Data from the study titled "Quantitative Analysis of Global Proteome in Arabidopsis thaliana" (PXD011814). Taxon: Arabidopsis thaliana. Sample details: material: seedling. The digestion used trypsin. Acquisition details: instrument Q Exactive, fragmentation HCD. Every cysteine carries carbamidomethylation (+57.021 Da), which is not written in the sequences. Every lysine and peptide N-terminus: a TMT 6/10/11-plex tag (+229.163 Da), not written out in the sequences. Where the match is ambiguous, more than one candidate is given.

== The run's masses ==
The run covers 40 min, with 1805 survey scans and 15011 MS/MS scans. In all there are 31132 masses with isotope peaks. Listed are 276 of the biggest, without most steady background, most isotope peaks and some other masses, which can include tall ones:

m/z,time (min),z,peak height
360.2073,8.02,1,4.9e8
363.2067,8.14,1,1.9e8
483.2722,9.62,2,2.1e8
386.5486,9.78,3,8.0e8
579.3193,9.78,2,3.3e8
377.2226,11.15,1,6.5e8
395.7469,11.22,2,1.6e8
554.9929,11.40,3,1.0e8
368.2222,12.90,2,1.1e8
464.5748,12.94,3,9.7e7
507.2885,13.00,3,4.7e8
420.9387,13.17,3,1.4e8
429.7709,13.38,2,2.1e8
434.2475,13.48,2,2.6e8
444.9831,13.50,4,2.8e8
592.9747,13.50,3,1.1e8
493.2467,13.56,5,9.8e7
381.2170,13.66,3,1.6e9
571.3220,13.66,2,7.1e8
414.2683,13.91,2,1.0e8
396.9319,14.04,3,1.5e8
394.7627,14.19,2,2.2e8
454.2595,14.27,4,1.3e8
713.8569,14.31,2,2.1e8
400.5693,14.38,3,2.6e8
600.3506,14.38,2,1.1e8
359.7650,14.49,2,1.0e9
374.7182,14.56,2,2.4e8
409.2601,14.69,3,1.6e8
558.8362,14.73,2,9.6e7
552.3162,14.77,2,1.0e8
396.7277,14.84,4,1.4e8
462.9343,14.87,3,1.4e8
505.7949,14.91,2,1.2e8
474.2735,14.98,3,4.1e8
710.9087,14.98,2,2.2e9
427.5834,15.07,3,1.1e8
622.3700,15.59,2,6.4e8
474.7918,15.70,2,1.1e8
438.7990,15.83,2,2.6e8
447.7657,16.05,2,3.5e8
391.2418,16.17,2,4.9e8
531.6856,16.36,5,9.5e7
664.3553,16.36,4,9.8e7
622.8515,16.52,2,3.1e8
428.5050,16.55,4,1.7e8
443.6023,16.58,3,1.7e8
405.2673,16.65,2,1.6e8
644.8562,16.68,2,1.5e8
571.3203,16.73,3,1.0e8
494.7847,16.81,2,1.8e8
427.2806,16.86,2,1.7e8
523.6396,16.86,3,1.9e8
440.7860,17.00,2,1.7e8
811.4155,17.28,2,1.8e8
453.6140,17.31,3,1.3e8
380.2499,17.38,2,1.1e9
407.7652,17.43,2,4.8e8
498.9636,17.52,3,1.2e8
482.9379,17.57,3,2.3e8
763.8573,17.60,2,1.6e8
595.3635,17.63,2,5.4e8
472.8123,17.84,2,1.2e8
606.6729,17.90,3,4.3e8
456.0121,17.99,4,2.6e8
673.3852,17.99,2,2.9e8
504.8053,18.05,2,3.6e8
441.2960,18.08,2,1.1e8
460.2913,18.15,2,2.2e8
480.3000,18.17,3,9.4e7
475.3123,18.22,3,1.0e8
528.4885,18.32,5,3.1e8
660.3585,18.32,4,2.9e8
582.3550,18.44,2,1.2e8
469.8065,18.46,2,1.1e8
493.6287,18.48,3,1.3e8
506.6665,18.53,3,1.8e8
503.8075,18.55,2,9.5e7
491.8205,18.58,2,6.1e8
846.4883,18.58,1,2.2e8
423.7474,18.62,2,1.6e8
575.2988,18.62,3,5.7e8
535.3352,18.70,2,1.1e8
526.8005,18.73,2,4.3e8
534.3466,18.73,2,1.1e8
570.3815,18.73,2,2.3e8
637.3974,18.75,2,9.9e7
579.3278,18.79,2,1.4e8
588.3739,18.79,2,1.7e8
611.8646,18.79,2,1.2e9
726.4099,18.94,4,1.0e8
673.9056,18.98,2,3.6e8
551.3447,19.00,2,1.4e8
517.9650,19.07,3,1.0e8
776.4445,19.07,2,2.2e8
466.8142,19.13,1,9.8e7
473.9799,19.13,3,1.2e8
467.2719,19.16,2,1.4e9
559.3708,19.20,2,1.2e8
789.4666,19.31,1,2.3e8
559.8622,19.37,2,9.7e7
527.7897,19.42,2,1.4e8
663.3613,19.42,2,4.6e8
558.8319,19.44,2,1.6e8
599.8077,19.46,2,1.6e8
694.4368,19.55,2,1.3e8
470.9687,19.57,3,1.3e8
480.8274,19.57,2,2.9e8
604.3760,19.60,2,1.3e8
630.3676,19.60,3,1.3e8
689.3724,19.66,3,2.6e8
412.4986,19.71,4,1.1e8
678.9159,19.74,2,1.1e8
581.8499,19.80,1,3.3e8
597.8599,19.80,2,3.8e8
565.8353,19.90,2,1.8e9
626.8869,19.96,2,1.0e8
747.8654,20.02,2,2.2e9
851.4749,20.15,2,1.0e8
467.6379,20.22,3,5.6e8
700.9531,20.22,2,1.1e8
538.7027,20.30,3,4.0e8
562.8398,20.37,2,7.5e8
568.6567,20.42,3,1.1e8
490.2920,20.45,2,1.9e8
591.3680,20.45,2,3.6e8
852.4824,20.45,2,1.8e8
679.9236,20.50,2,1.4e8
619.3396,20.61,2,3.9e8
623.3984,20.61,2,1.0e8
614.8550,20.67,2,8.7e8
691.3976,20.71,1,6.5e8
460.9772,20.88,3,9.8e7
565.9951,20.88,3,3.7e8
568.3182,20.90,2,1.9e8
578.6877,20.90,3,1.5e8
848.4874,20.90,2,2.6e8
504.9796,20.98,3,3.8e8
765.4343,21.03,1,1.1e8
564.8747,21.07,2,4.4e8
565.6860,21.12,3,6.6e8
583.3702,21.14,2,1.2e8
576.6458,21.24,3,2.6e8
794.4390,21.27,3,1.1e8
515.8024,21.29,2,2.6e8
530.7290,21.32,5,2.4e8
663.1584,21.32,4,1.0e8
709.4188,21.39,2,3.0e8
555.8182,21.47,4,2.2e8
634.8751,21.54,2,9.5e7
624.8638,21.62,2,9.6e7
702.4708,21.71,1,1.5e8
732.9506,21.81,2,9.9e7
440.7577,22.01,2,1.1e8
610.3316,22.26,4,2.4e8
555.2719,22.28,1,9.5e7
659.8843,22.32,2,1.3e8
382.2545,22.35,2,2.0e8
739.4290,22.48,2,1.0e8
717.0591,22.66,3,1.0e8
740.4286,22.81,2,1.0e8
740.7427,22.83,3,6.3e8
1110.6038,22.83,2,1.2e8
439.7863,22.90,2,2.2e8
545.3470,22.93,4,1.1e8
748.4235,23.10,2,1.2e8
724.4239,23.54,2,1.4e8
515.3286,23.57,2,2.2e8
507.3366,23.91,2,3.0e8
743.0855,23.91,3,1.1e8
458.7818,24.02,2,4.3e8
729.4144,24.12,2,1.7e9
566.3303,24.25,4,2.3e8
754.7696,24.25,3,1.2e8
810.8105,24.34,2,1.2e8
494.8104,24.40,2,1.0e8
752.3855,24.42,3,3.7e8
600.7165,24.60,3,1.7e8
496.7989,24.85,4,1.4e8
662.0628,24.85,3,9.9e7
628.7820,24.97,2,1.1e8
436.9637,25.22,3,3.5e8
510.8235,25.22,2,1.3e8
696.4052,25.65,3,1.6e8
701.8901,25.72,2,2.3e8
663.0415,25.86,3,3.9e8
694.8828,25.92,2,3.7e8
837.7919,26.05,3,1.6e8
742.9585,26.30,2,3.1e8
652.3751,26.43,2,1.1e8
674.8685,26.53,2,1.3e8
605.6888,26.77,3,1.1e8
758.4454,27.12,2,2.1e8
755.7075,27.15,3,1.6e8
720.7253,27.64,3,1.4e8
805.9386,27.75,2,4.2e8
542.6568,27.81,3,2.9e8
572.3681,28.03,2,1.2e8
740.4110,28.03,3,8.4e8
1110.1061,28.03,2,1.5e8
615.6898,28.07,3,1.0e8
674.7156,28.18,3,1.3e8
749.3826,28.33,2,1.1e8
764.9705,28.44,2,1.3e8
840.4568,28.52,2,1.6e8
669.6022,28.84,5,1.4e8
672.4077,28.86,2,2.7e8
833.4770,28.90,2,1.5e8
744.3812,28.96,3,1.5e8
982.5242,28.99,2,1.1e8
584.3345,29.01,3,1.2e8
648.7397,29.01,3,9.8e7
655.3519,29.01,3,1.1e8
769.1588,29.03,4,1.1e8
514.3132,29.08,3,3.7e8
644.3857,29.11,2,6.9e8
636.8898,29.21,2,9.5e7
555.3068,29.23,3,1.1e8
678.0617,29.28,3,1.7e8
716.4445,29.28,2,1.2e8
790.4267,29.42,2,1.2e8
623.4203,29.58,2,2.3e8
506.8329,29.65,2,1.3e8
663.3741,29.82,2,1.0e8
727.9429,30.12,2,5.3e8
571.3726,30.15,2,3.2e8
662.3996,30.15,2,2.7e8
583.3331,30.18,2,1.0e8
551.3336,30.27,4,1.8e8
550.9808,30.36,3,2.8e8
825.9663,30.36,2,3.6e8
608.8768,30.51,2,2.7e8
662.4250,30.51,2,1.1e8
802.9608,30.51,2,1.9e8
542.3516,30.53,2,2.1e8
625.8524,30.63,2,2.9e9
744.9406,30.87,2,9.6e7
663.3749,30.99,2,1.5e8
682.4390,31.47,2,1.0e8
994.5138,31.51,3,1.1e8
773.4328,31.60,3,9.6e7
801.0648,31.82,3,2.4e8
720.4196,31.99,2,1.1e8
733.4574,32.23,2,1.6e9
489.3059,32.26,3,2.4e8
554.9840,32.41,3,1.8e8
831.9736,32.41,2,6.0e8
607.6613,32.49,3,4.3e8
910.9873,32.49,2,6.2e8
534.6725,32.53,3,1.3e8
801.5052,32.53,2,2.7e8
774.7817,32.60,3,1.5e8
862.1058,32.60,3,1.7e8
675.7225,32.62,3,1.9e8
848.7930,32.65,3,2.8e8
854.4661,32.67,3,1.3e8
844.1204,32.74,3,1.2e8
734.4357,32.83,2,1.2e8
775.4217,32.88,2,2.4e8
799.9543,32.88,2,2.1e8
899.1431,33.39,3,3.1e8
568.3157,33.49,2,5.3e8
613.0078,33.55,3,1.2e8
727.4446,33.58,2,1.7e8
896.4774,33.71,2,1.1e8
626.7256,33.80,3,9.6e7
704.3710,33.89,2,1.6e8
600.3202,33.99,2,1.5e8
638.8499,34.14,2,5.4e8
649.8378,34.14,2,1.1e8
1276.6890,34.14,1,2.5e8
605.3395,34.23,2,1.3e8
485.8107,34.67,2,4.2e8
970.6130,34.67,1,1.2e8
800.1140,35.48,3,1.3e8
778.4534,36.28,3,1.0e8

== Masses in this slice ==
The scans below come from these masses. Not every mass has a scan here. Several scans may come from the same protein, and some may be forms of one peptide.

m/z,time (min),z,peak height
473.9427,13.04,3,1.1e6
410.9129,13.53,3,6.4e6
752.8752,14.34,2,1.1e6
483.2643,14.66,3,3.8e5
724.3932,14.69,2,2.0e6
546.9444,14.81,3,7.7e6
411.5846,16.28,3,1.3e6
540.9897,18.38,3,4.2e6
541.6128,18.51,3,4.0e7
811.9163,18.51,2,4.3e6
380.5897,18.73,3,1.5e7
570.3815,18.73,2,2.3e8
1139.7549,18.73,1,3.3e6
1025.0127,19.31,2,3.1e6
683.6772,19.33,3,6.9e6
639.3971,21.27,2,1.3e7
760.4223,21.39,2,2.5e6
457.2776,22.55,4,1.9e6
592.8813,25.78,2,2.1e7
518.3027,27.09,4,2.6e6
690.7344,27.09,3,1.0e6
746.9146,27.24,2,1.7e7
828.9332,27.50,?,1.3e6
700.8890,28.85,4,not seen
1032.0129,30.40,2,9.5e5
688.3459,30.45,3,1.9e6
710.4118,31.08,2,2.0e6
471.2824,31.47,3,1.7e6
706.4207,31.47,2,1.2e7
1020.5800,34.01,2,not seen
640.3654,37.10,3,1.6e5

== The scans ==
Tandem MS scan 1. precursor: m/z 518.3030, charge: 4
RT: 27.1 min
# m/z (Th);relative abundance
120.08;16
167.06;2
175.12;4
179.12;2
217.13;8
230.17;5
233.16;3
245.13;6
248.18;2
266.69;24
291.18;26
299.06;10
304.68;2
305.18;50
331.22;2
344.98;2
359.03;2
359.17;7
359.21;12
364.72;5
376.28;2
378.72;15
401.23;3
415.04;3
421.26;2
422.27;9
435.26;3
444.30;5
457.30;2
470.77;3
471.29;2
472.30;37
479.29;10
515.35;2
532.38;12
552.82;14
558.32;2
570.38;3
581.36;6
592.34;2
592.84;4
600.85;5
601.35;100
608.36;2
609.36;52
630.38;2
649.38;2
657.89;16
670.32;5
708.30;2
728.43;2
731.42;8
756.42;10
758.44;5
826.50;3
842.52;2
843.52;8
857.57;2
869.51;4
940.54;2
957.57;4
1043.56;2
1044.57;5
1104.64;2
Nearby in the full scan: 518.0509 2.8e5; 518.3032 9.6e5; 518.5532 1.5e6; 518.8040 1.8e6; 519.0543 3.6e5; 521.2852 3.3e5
Possible identities:
- EIHFLPFNPVDKR (99%)
Explained peaks:
175.12: y1
532.38: y2
266.69: y2²⁺
843.52: y5
422.27: y5²⁺
957.57: y6
479.29: y6²⁺
1104.64: y7
552.82: y7²⁺
601.35: y8²⁺
401.23: y8³⁺
657.89: y9²⁺
731.42: y10²⁺
359.21: b1
472.30: b2
609.36: b3
305.18: b3²⁺
756.42: b4
378.72: b4²⁺
869.51: b5
435.26: b5²⁺
515.35: y2-NH3
630.38: y3-NH3
826.50: y5-NH3
940.54: y6-NH3
470.77: y6-NH3²⁺
592.34: y8-H2O²⁺
592.84: y8-NH3²⁺
649.38: y9-NH3²⁺
331.22: a1
444.30: a2
581.36: a3
728.43: a4
217.13: int. PF-CO
245.13: int. PF
359.17: int. PFN
670.32: int. PFNPVD
120.08: F immonium
230.17: whole tag

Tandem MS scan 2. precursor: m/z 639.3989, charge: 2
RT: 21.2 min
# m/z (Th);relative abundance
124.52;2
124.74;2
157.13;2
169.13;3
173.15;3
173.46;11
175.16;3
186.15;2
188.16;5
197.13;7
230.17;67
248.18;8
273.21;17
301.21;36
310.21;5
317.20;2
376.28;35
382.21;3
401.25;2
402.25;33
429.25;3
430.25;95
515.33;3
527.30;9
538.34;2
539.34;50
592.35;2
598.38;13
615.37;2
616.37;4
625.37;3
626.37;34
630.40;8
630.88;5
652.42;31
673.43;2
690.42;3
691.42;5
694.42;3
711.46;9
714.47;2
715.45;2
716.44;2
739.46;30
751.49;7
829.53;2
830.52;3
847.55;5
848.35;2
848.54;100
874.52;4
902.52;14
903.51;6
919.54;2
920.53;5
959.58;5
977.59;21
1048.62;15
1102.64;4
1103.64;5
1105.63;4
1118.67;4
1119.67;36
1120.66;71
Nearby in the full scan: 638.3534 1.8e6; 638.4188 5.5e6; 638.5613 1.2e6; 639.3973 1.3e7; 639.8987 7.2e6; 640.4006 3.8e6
Possible identities:
- AEPVIYK (99%)
Explained peaks:
376.28: y1
539.34: y2
652.42: y3
751.49: y4
848.54: y5
977.59: y6
301.21: b1
430.25: b2
527.30: b3
626.37: b4
739.46: b5
902.52: b6
959.58: y6-H2O
273.21: a1
402.25: a2
598.38: a4
711.46: a5
874.52: a6
630.40: p-H2O²⁺
630.88: p-NH3²⁺
169.13: int. PV-CO
197.13: int. PV
310.21: int. PVI
230.17: whole tag

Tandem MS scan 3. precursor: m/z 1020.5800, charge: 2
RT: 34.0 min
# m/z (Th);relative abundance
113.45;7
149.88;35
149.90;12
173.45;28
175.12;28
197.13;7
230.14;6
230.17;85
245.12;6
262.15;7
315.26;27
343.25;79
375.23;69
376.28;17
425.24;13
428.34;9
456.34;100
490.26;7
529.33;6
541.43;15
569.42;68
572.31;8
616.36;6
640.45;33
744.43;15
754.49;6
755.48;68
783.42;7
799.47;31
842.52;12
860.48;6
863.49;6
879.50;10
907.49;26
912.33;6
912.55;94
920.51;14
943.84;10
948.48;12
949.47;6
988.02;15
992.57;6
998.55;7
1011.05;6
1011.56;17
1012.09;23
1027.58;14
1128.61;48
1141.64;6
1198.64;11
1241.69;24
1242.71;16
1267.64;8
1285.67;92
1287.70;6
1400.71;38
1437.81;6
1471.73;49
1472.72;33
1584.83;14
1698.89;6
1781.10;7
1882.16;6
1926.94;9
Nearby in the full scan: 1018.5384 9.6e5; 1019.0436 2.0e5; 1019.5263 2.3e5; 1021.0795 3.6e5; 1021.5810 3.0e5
Possible identities:
- LLIAN(deam)SGNDLPVIDLSR (99%)
Explained peaks:
175.12: y1
262.15: y2
375.23: y3
490.26: y4
799.47: y7
912.55: y8
1027.58: y9
1198.64: y11
1285.67: y12
1400.71: y13
1471.73: y14
1584.83: y15
343.25: b1
456.34: b2
569.42: b3
640.45: b4
755.48: b5
842.52: b6
1128.61: b9
1241.69: b10
1437.81: b12
245.12: y2-NH3
315.26: a1
428.34: a2
541.43: a3
1011.56: p-H2O²⁺
197.13: int. PV
425.24: int. DLPV
230.17: whole tag

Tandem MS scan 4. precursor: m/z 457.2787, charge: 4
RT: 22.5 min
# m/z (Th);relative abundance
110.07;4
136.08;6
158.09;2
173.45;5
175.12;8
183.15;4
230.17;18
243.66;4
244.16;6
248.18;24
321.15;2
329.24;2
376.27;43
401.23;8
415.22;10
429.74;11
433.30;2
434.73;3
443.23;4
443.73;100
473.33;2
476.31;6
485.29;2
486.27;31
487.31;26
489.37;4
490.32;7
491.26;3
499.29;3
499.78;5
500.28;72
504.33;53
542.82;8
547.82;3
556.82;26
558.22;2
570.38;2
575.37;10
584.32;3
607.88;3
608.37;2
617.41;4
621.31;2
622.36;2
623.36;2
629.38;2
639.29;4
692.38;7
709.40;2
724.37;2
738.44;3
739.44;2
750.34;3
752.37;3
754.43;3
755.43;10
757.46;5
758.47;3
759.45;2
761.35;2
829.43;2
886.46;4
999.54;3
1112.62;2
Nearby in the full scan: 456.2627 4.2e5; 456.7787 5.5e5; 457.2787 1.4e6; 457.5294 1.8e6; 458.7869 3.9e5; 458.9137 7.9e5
Possible identities:
- VSFEHGLLPIQK (98%)
Explained peaks:
376.27: y1
504.33: y2
617.41: y3
329.24: b1
692.38: b4
829.43: b5
415.22: b5²⁺
886.46: b6
443.73: b6²⁺
999.54: b7
500.28: b7²⁺
1112.62: b8
556.82: b8²⁺
487.31: y2-NH3
244.16: y2-NH3²⁺
434.73: b6-H2O²⁺
547.82: b8-H2O²⁺
110.07: H immonium
230.17: whole tag

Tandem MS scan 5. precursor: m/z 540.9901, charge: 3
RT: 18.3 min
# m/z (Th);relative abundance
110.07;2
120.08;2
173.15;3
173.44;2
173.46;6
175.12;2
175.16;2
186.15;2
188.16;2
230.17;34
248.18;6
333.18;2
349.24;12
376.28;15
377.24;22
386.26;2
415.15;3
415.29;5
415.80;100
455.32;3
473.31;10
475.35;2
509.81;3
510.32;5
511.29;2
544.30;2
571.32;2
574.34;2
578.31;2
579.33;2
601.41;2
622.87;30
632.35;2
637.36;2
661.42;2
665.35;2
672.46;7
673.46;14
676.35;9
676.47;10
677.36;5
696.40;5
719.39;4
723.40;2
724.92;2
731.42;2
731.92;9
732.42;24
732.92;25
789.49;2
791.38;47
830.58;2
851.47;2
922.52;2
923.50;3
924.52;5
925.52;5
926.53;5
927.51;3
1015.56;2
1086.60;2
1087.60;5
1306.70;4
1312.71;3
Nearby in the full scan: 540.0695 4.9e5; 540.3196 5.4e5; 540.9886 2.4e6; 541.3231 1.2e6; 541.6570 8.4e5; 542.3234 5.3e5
Possible identities:
- FPSDDPKK (98%)
Explained peaks:
376.28: y1
830.58: y3
415.80: y3²⁺
473.31: y4²⁺
574.34: y6²⁺
622.87: y7²⁺
377.24: b1
676.35: b4
791.38: b5
349.24: a1
415.15: int. PSDD
455.32: int. PK
120.08: F immonium
230.17: whole tag

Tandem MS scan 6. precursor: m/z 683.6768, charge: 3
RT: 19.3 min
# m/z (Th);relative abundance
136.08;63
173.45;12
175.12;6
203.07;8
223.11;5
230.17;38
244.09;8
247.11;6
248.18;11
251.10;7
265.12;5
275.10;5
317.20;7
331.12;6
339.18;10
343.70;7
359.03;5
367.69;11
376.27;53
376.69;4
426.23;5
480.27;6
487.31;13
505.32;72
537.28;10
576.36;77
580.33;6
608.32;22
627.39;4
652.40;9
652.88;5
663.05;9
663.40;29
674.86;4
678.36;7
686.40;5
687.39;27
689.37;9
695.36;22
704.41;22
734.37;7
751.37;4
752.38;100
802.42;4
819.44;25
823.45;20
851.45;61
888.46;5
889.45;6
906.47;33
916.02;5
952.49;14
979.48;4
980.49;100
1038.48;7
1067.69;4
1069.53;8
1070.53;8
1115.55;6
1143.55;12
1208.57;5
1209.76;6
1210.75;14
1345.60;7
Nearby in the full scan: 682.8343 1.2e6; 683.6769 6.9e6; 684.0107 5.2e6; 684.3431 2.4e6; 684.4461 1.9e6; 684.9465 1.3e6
Possible identities:
- SYGASGVEYSDQAEK (99%)
Explained peaks:
376.27: y1
505.32: y2
576.36: y3
704.41: y4
819.44: y5
906.47: y6
1069.53: y7
317.20: b1
480.27: b2
537.28: b3
608.32: b4
695.36: b5
752.38: b6
851.45: b7
980.49: b8
1143.55: b9
1345.60: b11
487.31: y2-H2O
686.40: y4-H2O
687.39: y4-NH3
343.70: y4-H2O²⁺
802.42: y5-NH3
888.46: y6-H2O
889.45: y6-NH3
734.37: b6-H2O
580.33: a4
823.45: a7
952.49: a8
1115.55: a9
203.07: int. SD
223.11: int. YS-CO
244.09: int. DQ
251.10: int. YS
331.12: int. SDQ
136.08: Y immonium
230.17: whole tag
1070.53: y7 M+1

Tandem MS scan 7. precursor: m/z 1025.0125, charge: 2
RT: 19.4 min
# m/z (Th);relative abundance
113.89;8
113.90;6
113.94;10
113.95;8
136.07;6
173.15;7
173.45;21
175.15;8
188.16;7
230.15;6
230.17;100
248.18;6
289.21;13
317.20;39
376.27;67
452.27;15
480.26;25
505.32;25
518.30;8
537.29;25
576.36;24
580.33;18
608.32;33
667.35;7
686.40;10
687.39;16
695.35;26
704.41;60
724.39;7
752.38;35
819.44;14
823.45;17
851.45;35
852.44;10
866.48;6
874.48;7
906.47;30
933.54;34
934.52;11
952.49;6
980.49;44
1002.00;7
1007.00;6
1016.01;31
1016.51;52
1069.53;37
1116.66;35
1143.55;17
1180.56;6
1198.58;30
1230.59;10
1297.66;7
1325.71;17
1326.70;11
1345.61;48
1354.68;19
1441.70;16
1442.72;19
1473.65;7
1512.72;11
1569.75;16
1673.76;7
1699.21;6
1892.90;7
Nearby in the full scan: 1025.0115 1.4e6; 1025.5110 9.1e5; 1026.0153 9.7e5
The same neutral mass as scan 6, in a different charge state and at about the same time. Recurring here: that scan's b11, y1, y2, y3, y4, y5, y6 and y7.
Possible identities:
- SYGASGVEYSDQAEK (99%)
Explained peaks:
376.27: y1
505.32: y2
576.36: y3
704.41: y4
819.44: y5
906.47: y6
1069.53: y7
1198.58: y8
1297.66: y9
1354.68: y10
1441.70: y11
1512.72: y12
1569.75: y13
317.20: b1
480.26: b2
537.29: b3
608.32: b4
695.35: b5
752.38: b6
851.45: b7
980.49: b8
1143.55: b9
1230.59: b10
1345.61: b11
1473.65: b12
1673.76: b14
686.40: y4-H2O
687.39: y4-NH3
1180.56: y8-H2O
289.21: a1
452.27: a2
580.33: a4
823.45: a7
952.49: a8
1016.01: p-H2O²⁺
1016.51: p-NH3²⁺
136.07: Y immonium
230.17: whole tag

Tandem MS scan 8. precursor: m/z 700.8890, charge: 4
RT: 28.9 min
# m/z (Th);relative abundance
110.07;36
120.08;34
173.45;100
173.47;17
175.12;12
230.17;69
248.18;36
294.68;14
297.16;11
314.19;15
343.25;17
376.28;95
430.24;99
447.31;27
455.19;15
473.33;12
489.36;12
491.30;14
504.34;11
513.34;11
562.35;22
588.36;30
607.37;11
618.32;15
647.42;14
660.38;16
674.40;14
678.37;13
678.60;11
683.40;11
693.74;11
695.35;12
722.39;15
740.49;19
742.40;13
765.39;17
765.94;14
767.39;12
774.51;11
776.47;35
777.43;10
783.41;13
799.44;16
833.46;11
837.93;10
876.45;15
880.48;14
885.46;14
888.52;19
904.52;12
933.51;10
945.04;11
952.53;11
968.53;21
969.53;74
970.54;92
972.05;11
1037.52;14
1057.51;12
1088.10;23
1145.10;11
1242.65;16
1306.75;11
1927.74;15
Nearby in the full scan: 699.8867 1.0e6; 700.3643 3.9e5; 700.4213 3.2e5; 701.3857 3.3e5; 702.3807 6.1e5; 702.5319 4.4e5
Possible identities:
- ECVFFLGVNQRPLIVGDNHK (90%)
Explained peaks:
376.28: y1
513.34: y2
314.19: y3²⁺
742.40: y4
799.44: y5
888.52: y14²⁺
945.04: y15²⁺
618.32: b3
765.39: b4
880.48: y6-H2O
110.07: H immonium
120.08: F immonium
230.17: whole tag

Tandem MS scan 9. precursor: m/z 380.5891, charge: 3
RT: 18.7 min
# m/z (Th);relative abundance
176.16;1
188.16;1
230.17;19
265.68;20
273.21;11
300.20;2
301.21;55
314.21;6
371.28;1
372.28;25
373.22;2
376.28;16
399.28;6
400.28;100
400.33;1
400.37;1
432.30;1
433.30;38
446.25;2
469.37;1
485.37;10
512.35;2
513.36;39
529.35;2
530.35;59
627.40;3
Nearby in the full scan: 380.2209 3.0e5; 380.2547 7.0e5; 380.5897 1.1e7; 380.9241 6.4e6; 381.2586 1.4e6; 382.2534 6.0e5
Possible identities:
- AVIPPGK (99%)
Explained peaks:
376.28: y1
433.30: y2
530.35: y3
265.68: y3²⁺
627.40: y4
314.21: y4²⁺
301.21: b1
400.28: b2
513.36: b3
273.21: a1
372.28: a2
485.37: a3
230.17: whole tag

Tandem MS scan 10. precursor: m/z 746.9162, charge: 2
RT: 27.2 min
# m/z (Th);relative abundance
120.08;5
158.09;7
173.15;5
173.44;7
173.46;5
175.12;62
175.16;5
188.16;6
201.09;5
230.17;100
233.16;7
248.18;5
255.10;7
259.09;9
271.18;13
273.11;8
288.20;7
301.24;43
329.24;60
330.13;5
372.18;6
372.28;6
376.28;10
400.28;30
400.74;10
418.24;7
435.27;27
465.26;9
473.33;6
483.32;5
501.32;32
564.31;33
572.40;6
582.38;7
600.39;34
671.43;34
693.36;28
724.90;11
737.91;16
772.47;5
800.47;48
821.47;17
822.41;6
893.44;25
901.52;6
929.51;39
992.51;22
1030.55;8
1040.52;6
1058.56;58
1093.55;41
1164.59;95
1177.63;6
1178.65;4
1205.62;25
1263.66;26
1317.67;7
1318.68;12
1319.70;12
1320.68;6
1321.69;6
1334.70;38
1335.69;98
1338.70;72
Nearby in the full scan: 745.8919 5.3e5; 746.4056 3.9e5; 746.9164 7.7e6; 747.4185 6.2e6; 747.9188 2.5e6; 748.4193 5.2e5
Possible identities:
- VATVAEEEFIR (99%)
Explained peaks:
175.12: y1
288.20: y2
435.27: y3
564.31: y4
693.36: y5
893.44: y7
992.51: y8
1093.55: y9
1164.59: y10
329.24: b1
400.28: b2
501.32: b3
600.39: b4
671.43: b5
800.47: b6
929.51: b7
1058.56: b8
1205.62: b9
158.09: y1-NH3
271.18: y2-NH3
418.24: y3-NH3
483.32: b3-H2O
582.38: b4-H2O
301.24: a1
372.28: a2
473.33: a3
572.40: a4
772.47: a6
901.52: a7
1177.63: a9
737.91: p-H2O²⁺
201.09: int. AE
259.09: int. EE
330.13: int. AEE
120.08: F immonium
230.17: whole tag

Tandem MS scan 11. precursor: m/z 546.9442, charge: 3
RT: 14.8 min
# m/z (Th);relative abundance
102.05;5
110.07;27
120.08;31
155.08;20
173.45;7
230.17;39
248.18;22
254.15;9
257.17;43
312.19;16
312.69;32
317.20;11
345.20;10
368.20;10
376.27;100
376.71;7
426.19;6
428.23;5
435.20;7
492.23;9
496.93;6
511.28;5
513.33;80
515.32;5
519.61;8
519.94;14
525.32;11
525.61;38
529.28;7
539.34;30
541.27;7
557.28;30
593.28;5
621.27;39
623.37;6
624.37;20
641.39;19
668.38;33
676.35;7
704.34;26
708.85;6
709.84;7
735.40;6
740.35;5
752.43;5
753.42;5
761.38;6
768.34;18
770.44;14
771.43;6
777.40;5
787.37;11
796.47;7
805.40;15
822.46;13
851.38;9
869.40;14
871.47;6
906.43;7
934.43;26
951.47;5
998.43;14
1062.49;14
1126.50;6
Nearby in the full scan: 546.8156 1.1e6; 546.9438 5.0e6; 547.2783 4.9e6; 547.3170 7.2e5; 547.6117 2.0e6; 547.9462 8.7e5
Possible identities:
- DM(ox)EFTEQHK (99%)
Explained peaks:
376.27: y1
513.33: y2
257.17: y2²⁺
641.39: y3
770.44: y4
871.47: y5
345.20: b1
492.23: b2
621.27: b3
768.34: b4
869.40: b5
998.43: b6
1126.50: b7
624.37: y3-NH3
312.69: y3-NH3²⁺
752.43: y4-H2O
753.42: y4-NH3
376.71: y4-H2O²⁺
428.23: b2-CH4SO
557.28: b3-CH4SO
704.34: b4-CH4SO
805.40: b5-CH4SO
851.38: b5-H2O
934.43: b6-CH4SO
1062.49: b7-CH4SO
317.20: a1
593.28: a3
740.35: a4
525.61: p-CH4SO³⁺
541.27: p-NH3³⁺
102.05: E immonium
110.07: H immonium
120.08: F immonium
230.17: whole tag

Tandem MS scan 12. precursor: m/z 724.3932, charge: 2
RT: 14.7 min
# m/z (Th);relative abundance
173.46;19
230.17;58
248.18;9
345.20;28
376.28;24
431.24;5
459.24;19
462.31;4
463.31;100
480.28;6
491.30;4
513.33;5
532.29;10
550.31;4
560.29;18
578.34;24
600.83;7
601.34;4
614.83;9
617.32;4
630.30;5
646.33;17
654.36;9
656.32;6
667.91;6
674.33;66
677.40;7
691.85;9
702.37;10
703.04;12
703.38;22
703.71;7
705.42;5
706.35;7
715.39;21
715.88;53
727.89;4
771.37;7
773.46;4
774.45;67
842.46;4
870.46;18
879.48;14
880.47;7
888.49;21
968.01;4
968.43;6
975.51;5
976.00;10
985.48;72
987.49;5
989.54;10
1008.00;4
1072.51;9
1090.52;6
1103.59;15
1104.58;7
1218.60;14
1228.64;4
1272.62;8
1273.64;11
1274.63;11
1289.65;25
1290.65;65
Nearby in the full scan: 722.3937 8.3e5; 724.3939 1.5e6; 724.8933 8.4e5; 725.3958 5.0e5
Possible identities:
- DNTNPVDSK (99%)
Explained peaks:
376.28: y1
463.31: y2
578.34: y3
677.40: y4
774.45: y5
888.49: y6
989.54: y7
1103.59: y8
345.20: b1
459.24: b2
560.29: b3
674.33: b4
870.46: b6
985.48: b7
1072.51: b8
656.32: b4-H2O
431.24: a2
532.29: a3
646.33: a4
842.46: a6
715.39: p-H2O²⁺
715.88: p-NH3²⁺
230.17: whole tag

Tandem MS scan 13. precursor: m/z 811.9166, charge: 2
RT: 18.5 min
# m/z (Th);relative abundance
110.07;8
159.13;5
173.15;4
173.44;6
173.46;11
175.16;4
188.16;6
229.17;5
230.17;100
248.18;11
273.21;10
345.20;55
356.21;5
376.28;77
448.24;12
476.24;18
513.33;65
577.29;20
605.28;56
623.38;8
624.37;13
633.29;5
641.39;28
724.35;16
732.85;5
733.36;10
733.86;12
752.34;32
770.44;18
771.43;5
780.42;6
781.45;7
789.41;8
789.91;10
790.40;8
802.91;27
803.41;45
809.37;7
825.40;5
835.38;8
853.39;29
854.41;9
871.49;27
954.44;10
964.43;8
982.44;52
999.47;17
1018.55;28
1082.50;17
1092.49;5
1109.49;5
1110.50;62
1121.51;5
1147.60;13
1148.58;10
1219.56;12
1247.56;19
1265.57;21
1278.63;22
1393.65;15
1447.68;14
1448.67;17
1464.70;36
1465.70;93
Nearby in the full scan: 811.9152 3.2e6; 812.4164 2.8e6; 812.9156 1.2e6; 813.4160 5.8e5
Compared with scan 11, the neutral mass is about 15.99 Da lighter. Shared peaks include scan 11's b1, y1, y2, y3 and y5. Shifted by that mass: that scan's b2 to 476.24, b3 to 605.28, b4 to 752.34, b5 to 853.39, b6 to 982.44.
Possible identities:
- DMEFTEQHK (99%)
Explained peaks:
376.28: y1
513.33: y2
641.39: y3
871.49: y5
1018.55: y6
1147.60: y7
1278.63: y8
345.20: b1
476.24: b2
605.28: b3
752.34: b4
853.39: b5
982.44: b6
1110.50: b7
1247.56: b8
623.38: y3-H2O
624.37: y3-NH3
835.38: b5-H2O
964.43: b6-H2O
1092.49: b7-H2O
448.24: a2
577.29: a3
825.40: a5
954.44: a6
1082.50: a7
1219.56: a8
802.91: p-H2O²⁺
803.41: p-NH3²⁺
110.07: H immonium
230.17: whole tag

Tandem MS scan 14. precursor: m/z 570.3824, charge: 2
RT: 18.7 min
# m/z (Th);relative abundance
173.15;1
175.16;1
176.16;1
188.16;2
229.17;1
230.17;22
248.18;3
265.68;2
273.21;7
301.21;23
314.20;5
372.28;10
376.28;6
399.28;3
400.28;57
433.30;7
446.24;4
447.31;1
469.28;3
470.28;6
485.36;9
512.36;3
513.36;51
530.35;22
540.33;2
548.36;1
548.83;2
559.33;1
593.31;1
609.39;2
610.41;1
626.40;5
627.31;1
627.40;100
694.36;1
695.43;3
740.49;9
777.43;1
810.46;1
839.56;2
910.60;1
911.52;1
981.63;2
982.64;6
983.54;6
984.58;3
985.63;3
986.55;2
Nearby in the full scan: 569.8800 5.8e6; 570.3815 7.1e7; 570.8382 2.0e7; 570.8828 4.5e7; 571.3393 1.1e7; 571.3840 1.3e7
The same neutral mass as scan 9, at another charge and at about the same time. The peaks in common include scan 9's b1, b2, b3, y1, y2, y3, y4 and y4²⁺.
Possible identities:
- AVIPPGK (99%)
Explained peaks:
376.28: y1
433.30: y2
530.35: y3
627.40: y4
314.20: y4²⁺
740.49: y5
839.56: y6
301.21: b1
400.28: b2
513.36: b3
610.41: b4
609.39: y4-H2O
273.21: a1
372.28: a2
485.36: a3
230.17: whole tag

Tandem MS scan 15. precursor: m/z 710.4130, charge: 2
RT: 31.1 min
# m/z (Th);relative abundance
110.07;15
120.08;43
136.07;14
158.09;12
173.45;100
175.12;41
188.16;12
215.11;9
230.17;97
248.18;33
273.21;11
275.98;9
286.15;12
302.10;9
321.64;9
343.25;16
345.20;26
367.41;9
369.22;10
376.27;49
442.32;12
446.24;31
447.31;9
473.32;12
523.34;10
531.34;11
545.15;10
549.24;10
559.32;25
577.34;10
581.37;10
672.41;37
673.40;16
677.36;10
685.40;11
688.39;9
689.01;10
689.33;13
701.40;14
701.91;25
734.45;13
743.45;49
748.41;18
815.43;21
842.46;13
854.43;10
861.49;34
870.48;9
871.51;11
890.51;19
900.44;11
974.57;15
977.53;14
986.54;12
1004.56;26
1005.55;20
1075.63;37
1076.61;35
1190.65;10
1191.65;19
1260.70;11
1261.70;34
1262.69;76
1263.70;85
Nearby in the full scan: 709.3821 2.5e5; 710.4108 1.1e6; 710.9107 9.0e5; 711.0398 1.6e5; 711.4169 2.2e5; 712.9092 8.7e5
Possible identities:
- DTILAFNLAGR (99%)
Explained peaks:
175.12: y1
677.36: y6
748.41: y7
861.49: y8
974.57: y9
1075.63: y10
345.20: b1
446.24: b2
559.32: b3
672.41: b4
743.45: b5
890.51: b6
1004.56: b7
158.09: y1-NH3
215.11: y2-NH3
286.15: y3-NH3
986.54: b7-H2O
531.34: a3
701.40: p-H2O²⁺
701.91: p-NH3²⁺
120.08: F immonium
230.17: whole tag

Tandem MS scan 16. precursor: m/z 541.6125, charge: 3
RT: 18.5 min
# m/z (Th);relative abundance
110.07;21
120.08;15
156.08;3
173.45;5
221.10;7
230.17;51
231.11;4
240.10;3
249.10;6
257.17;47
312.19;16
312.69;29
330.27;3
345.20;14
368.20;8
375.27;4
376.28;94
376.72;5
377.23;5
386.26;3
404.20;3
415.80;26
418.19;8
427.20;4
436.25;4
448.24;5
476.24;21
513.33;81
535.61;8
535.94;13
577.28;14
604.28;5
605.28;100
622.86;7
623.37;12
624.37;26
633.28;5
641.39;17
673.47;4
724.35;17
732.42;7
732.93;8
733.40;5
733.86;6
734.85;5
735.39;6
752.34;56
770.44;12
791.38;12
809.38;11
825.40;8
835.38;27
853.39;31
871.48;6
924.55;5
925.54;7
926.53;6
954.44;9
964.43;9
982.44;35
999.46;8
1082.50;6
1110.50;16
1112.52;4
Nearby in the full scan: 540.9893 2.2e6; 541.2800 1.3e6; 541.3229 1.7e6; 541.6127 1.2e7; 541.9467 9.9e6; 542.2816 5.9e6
Same neutral mass as scan 13, at another charge and at about the same time. Recurring here: that scan's b4, b5, b6, b7, y1, y2, y3 and y5.
Possible identities:
- DMEFTEQHK (99%)
Explained peaks:
376.28: y1
513.33: y2
257.17: y2²⁺
641.39: y3
871.48: y5
436.25: y5²⁺
345.20: b1
476.24: b2
605.28: b3
752.34: b4
853.39: b5
982.44: b6
1110.50: b7
624.37: y3-NH3
312.69: y3-NH3²⁺
376.72: y4-H2O²⁺
835.38: b5-H2O
964.43: b6-H2O
448.24: a2
577.28: a3
724.35: a4
825.40: a5
954.44: a6
1082.50: a7
535.61: p-H2O³⁺
535.94: p-NH3³⁺
110.07: H immonium
120.08: F immonium
230.17: whole tag

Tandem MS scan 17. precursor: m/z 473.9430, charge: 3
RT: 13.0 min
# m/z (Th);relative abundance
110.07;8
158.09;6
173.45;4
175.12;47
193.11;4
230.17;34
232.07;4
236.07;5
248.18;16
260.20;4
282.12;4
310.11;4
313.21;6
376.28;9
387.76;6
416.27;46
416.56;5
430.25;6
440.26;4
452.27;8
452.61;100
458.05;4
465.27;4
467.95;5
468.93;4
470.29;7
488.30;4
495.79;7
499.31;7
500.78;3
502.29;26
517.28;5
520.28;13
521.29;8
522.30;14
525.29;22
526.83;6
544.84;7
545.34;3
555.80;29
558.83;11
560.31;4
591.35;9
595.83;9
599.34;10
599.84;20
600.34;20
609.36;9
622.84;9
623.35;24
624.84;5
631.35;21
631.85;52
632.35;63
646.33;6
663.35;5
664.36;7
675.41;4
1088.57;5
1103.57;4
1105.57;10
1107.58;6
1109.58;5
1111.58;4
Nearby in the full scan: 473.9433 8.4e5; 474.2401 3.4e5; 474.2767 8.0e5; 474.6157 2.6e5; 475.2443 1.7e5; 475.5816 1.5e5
Possible identities:
- AESEKLER (99%)
Explained peaks:
175.12: y1
387.76: y4²⁺
452.27: y5²⁺
495.79: y6²⁺
560.31: y7²⁺
430.25: b2
517.28: b3
646.33: b4
502.29: b5²⁺
558.83: b6²⁺
623.35: b7²⁺
158.09: y1-NH3
467.95: p-H2O³⁺
230.17: whole tag

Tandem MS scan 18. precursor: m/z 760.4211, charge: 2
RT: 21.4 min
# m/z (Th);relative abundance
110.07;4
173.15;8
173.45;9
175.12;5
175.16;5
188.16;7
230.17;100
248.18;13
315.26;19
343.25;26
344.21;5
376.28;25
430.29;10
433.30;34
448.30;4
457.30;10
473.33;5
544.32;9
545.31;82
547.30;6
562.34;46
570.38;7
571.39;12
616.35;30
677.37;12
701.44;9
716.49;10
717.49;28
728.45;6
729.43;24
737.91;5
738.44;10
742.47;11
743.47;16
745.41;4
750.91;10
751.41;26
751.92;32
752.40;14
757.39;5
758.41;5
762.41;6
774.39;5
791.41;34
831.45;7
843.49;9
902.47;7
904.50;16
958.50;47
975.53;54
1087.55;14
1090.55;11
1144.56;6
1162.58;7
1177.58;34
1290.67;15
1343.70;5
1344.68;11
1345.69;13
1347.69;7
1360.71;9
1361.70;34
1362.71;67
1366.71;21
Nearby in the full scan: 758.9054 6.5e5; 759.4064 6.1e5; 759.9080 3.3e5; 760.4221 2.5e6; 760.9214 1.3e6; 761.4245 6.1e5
Possible identities:
- LSDAINDEGK (99%)
Explained peaks:
376.28: y1
433.30: y2
562.34: y3
677.37: y4
791.41: y5
904.50: y6
975.53: y7
1090.55: y8
1177.58: y9
343.25: b1
430.29: b2
545.31: b3
616.35: b4
729.43: b5
958.50: b7
1087.55: b8
1144.56: b9
774.39: y5-NH3
315.26: a1
701.44: a5
751.41: p-H2O²⁺
230.17: whole tag
751.92: p-H2O²⁺ M+1

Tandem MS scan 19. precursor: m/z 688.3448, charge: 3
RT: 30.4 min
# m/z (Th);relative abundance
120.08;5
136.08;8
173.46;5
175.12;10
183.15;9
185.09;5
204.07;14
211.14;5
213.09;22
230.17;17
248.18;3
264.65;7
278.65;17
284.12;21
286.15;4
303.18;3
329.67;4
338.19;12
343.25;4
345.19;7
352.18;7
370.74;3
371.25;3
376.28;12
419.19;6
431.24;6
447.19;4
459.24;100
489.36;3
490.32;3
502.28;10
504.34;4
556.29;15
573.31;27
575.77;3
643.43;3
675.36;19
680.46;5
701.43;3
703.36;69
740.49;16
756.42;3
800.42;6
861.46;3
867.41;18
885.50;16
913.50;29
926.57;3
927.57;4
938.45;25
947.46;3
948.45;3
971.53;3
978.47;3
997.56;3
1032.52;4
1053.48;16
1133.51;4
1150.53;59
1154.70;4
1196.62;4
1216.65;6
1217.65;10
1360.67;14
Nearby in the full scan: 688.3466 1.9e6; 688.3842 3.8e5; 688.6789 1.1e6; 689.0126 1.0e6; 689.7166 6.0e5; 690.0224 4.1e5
Possible identities:
- DNPFPLPDAYMAAQQR (99%)
Explained peaks:
175.12: y1
303.18: y2
431.24: y3
573.31: y5
867.41: y7
938.45: y8
1053.48: y9
1150.53: y10
575.77: y10²⁺
1360.67: y12
345.19: b1
459.24: b2
556.29: b3
703.36: b4
800.42: b5
913.50: b6
1196.62: b9
286.15: y2-NH3
1133.51: y10-NH3
675.36: a4
885.50: a6
183.15: int. PL-CO
185.09: int. PD-CO
211.14: int. PL
213.09: int. PD
284.12: int. PDA
447.19: int. PDAY
120.08: F immonium
136.08: Y immonium
230.17: whole tag

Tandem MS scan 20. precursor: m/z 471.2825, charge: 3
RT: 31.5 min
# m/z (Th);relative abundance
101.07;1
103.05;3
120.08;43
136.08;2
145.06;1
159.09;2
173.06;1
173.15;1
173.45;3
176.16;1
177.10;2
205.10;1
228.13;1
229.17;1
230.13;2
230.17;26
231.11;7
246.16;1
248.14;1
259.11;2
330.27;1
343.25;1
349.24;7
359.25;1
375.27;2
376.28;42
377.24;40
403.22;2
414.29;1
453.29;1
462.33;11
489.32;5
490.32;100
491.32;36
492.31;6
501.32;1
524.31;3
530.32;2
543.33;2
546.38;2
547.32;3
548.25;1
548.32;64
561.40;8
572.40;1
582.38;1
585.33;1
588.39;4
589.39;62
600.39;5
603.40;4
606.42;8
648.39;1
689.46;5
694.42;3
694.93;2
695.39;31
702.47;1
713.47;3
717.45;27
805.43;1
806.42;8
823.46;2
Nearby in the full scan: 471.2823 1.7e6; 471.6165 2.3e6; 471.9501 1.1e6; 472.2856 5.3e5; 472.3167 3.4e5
Possible identities:
- FLVQFGDK (99%)
Explained peaks:
376.28: y1
246.16: y2²⁺
548.32: y3
695.39: y4
823.46: y5
377.24: b1
490.32: b2
589.39: b3
717.45: b4
359.25: y1-NH3
530.32: y3-H2O
806.42: y5-NH3
403.22: y5-H2O²⁺
349.24: a1
462.33: a2
561.40: a3
689.46: a4
145.06: int. GD-CO
173.06: int. GD
177.10: int. FG-CO
205.10: int. FG
228.13: int. VQ
101.07: Q immonium
120.08: F immonium
230.17: whole tag

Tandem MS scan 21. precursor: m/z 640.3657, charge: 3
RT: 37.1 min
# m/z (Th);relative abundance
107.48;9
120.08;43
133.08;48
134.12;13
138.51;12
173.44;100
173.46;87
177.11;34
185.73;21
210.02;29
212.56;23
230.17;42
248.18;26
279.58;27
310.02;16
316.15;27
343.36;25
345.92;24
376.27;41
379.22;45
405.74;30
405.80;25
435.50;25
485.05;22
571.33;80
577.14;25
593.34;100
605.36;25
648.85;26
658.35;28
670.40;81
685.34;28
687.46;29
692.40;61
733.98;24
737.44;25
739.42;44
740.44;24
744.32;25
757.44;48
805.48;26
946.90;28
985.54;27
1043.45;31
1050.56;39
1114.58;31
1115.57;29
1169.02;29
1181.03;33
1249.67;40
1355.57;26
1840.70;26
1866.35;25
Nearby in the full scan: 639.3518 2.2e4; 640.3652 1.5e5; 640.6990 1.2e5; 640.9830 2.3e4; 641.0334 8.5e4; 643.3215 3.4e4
Possible identities:
- GVQGVSLDELVGIFTR (90%)
Explained peaks:
593.34: y5
692.40: y6
805.48: y7
1249.67: y11
571.33: b4
670.40: b5
757.44: b6
985.54: b8
1114.58: b9
739.42: b6-H2O
316.15: int. SLD
120.08: F immonium
230.17: whole tag

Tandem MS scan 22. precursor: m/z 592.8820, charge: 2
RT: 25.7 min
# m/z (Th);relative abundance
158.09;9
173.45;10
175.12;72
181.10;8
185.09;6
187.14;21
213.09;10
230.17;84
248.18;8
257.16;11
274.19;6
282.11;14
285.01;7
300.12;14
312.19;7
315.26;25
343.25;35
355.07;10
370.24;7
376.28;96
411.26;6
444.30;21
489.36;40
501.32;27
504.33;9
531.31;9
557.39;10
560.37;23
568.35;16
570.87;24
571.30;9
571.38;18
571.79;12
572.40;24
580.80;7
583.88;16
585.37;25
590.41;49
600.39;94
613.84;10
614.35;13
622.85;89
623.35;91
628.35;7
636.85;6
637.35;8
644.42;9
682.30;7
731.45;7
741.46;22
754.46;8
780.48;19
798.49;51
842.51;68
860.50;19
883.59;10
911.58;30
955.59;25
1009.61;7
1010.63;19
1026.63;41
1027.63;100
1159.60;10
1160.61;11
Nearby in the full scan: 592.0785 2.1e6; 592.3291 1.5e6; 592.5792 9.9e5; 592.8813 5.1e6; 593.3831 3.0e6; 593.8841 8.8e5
Possible identities:
- LTGVPTLVR (99%)
Explained peaks:
175.12: y1
274.19: y2
585.37: y5
741.46: y7
842.51: y8
343.25: b1
444.30: b2
501.32: b3
600.39: b4
798.49: b6
911.58: b7
158.09: y1-NH3
257.16: y2-NH3
370.24: y3-NH3
568.35: y5-NH3
780.48: b6-H2O
315.26: a1
572.40: a4
883.59: a7
583.88: p-H2O²⁺
312.19: int. PTL
411.26: int. VPTL
230.17: whole tag

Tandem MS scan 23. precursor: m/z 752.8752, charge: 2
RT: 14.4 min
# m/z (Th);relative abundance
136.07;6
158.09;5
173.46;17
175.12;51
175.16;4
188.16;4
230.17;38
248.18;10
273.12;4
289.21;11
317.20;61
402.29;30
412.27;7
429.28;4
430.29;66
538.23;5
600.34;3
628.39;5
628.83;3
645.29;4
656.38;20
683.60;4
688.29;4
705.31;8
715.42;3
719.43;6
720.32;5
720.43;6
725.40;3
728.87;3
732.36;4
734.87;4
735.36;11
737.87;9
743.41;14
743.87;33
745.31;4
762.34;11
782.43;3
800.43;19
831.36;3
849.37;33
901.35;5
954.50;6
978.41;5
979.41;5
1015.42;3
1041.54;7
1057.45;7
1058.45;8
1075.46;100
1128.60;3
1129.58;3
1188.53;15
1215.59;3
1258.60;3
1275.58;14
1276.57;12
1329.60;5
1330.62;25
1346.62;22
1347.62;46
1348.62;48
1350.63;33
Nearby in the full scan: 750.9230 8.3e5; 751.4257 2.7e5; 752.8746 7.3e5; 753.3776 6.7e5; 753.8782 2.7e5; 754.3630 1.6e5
Possible identities:
- SLPESGPGSSSDR (99%)
Explained peaks:
175.12: y1
705.31: y7
762.34: y8
849.37: y9
978.41: y10
1075.46: y11
538.23: y11²⁺
1188.53: y12
317.20: b1
430.29: b2
656.38: b4
743.41: b5
800.43: b6
954.50: b8
1041.54: b9
1215.59: b11
1330.62: b12
158.09: y1-NH3
273.12: y2-NH3
688.29: y7-NH3
745.31: y8-NH3
831.36: y9-H2O
1057.45: y11-H2O
1058.45: y11-NH3
412.27: b2-H2O
725.40: b5-H2O
782.43: b6-H2O
289.21: a1
402.29: a2
628.39: a4
715.42: a5
743.87: p-H2O²⁺
230.17: whole tag
979.41: y10 M+1

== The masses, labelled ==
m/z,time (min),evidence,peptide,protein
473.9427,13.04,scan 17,AESEKLER,Alanine-tRNA ligase (Q94AZ5)
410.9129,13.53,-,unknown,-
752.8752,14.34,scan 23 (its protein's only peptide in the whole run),SLPESGPGSSSDR,SYP122 (rests on one peptide)
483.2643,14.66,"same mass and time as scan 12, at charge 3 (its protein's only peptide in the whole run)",DNTNPVDSK,Uveal autoantigen with coiled-coil/ankyrin (A0A1P8B3W0) (rests on one peptide)
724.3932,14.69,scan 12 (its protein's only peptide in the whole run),DNTNPVDSK,Uveal autoantigen with coiled-coil/ankyrin (A0A1P8B3W0) (rests on one peptide)
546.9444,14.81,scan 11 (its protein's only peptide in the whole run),DM(ox)EFTEQHK,CPX1 (rests on one peptide)
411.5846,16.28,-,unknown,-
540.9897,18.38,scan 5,FPSDDPKK,At2g17340
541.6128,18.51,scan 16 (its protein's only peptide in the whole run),DMEFTEQHK,CPX1 (rests on one peptide)
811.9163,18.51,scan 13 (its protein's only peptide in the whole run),DMEFTEQHK,CPX1 (rests on one peptide)
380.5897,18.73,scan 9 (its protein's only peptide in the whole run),AVIPPGK,PSBS (rests on one peptide)
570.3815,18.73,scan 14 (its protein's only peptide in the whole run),AVIPPGK,PSBS (rests on one peptide)
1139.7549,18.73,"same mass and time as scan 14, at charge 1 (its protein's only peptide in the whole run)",AVIPPGK,PSBS (rests on one peptide)
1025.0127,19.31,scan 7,SYGASGVEYSDQAEK,THFS
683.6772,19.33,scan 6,SYGASGVEYSDQAEK,THFS
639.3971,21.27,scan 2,AEPVIYK,At5g42850
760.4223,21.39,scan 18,LSDAINDEGK,a variant or close relative of At2g17340
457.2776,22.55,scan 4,VSFEHGLLPIQK,TBCC domain-containing protein 1 (A0A178VHF8)
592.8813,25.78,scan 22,LTGVPTLVR,At5g42850
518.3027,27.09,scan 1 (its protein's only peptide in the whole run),EIHFLPFNPVDKR,AHA3 (or a close relative) (rests on one peptide)
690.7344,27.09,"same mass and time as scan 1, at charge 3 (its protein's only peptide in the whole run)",EIHFLPFNPVDKR,AHA3 (or a close relative) (rests on one peptide)
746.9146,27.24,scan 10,VATVAEEEFIR,Alanine-tRNA ligase (Q94AZ5)
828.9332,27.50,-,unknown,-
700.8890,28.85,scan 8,ECVFFLGVNQRPLIVGDNHK,TBCC domain-containing protein 1 (A0A178VHF8)
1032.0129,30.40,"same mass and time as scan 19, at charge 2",DNPFPLPDAYMAAQQR,TBCC domain-containing protein 1 (A0A178VHF8)
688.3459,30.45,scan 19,DNPFPLPDAYMAAQQR,TBCC domain-containing protein 1 (A0A178VHF8)
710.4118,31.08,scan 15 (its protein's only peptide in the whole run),DTILAFNLAGR,Uncharacterized protein (A0A654FX26) (rests on one peptide)
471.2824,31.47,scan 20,FLVQFGDK,TBCC domain-containing protein 1 (A0A178VHF8)
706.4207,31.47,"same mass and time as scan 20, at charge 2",FLVQFGDK,TBCC domain-containing protein 1 (A0A178VHF8)
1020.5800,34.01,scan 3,LLIAN(deam)SGNDLPVIDLSR,At2g17340
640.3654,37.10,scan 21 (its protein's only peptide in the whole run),GVQGVSLDELVGIFTR,TGD2 (rests on one peptide)

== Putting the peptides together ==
- Scans 2 and 22: 2 peptides of Thioredoxin-like protein Clot (At5g42850, Q9FMN4). These scans cover residues 54-60 and 97-105 of its 134 residues.
- Scans 3, 5 and 18: 3 peptides of Damage-control phosphatase At2g17340 (At2g17340, Q949P3) or of its close relatives.
- Scans 4, 8, 19 and 20: 4 peptides of TBCC domain-containing protein 1 (AXX17_At3g52470, A0A178VHF8). These scans cover residues 36-47, 264-271, 438-457 and 542-557 of its 880 residues.
- Scans 10 and 17: 2 peptides of Alanine-tRNA ligase (At2g45060, Q94AZ5). These scans cover residues 178-196 of its 272 residues.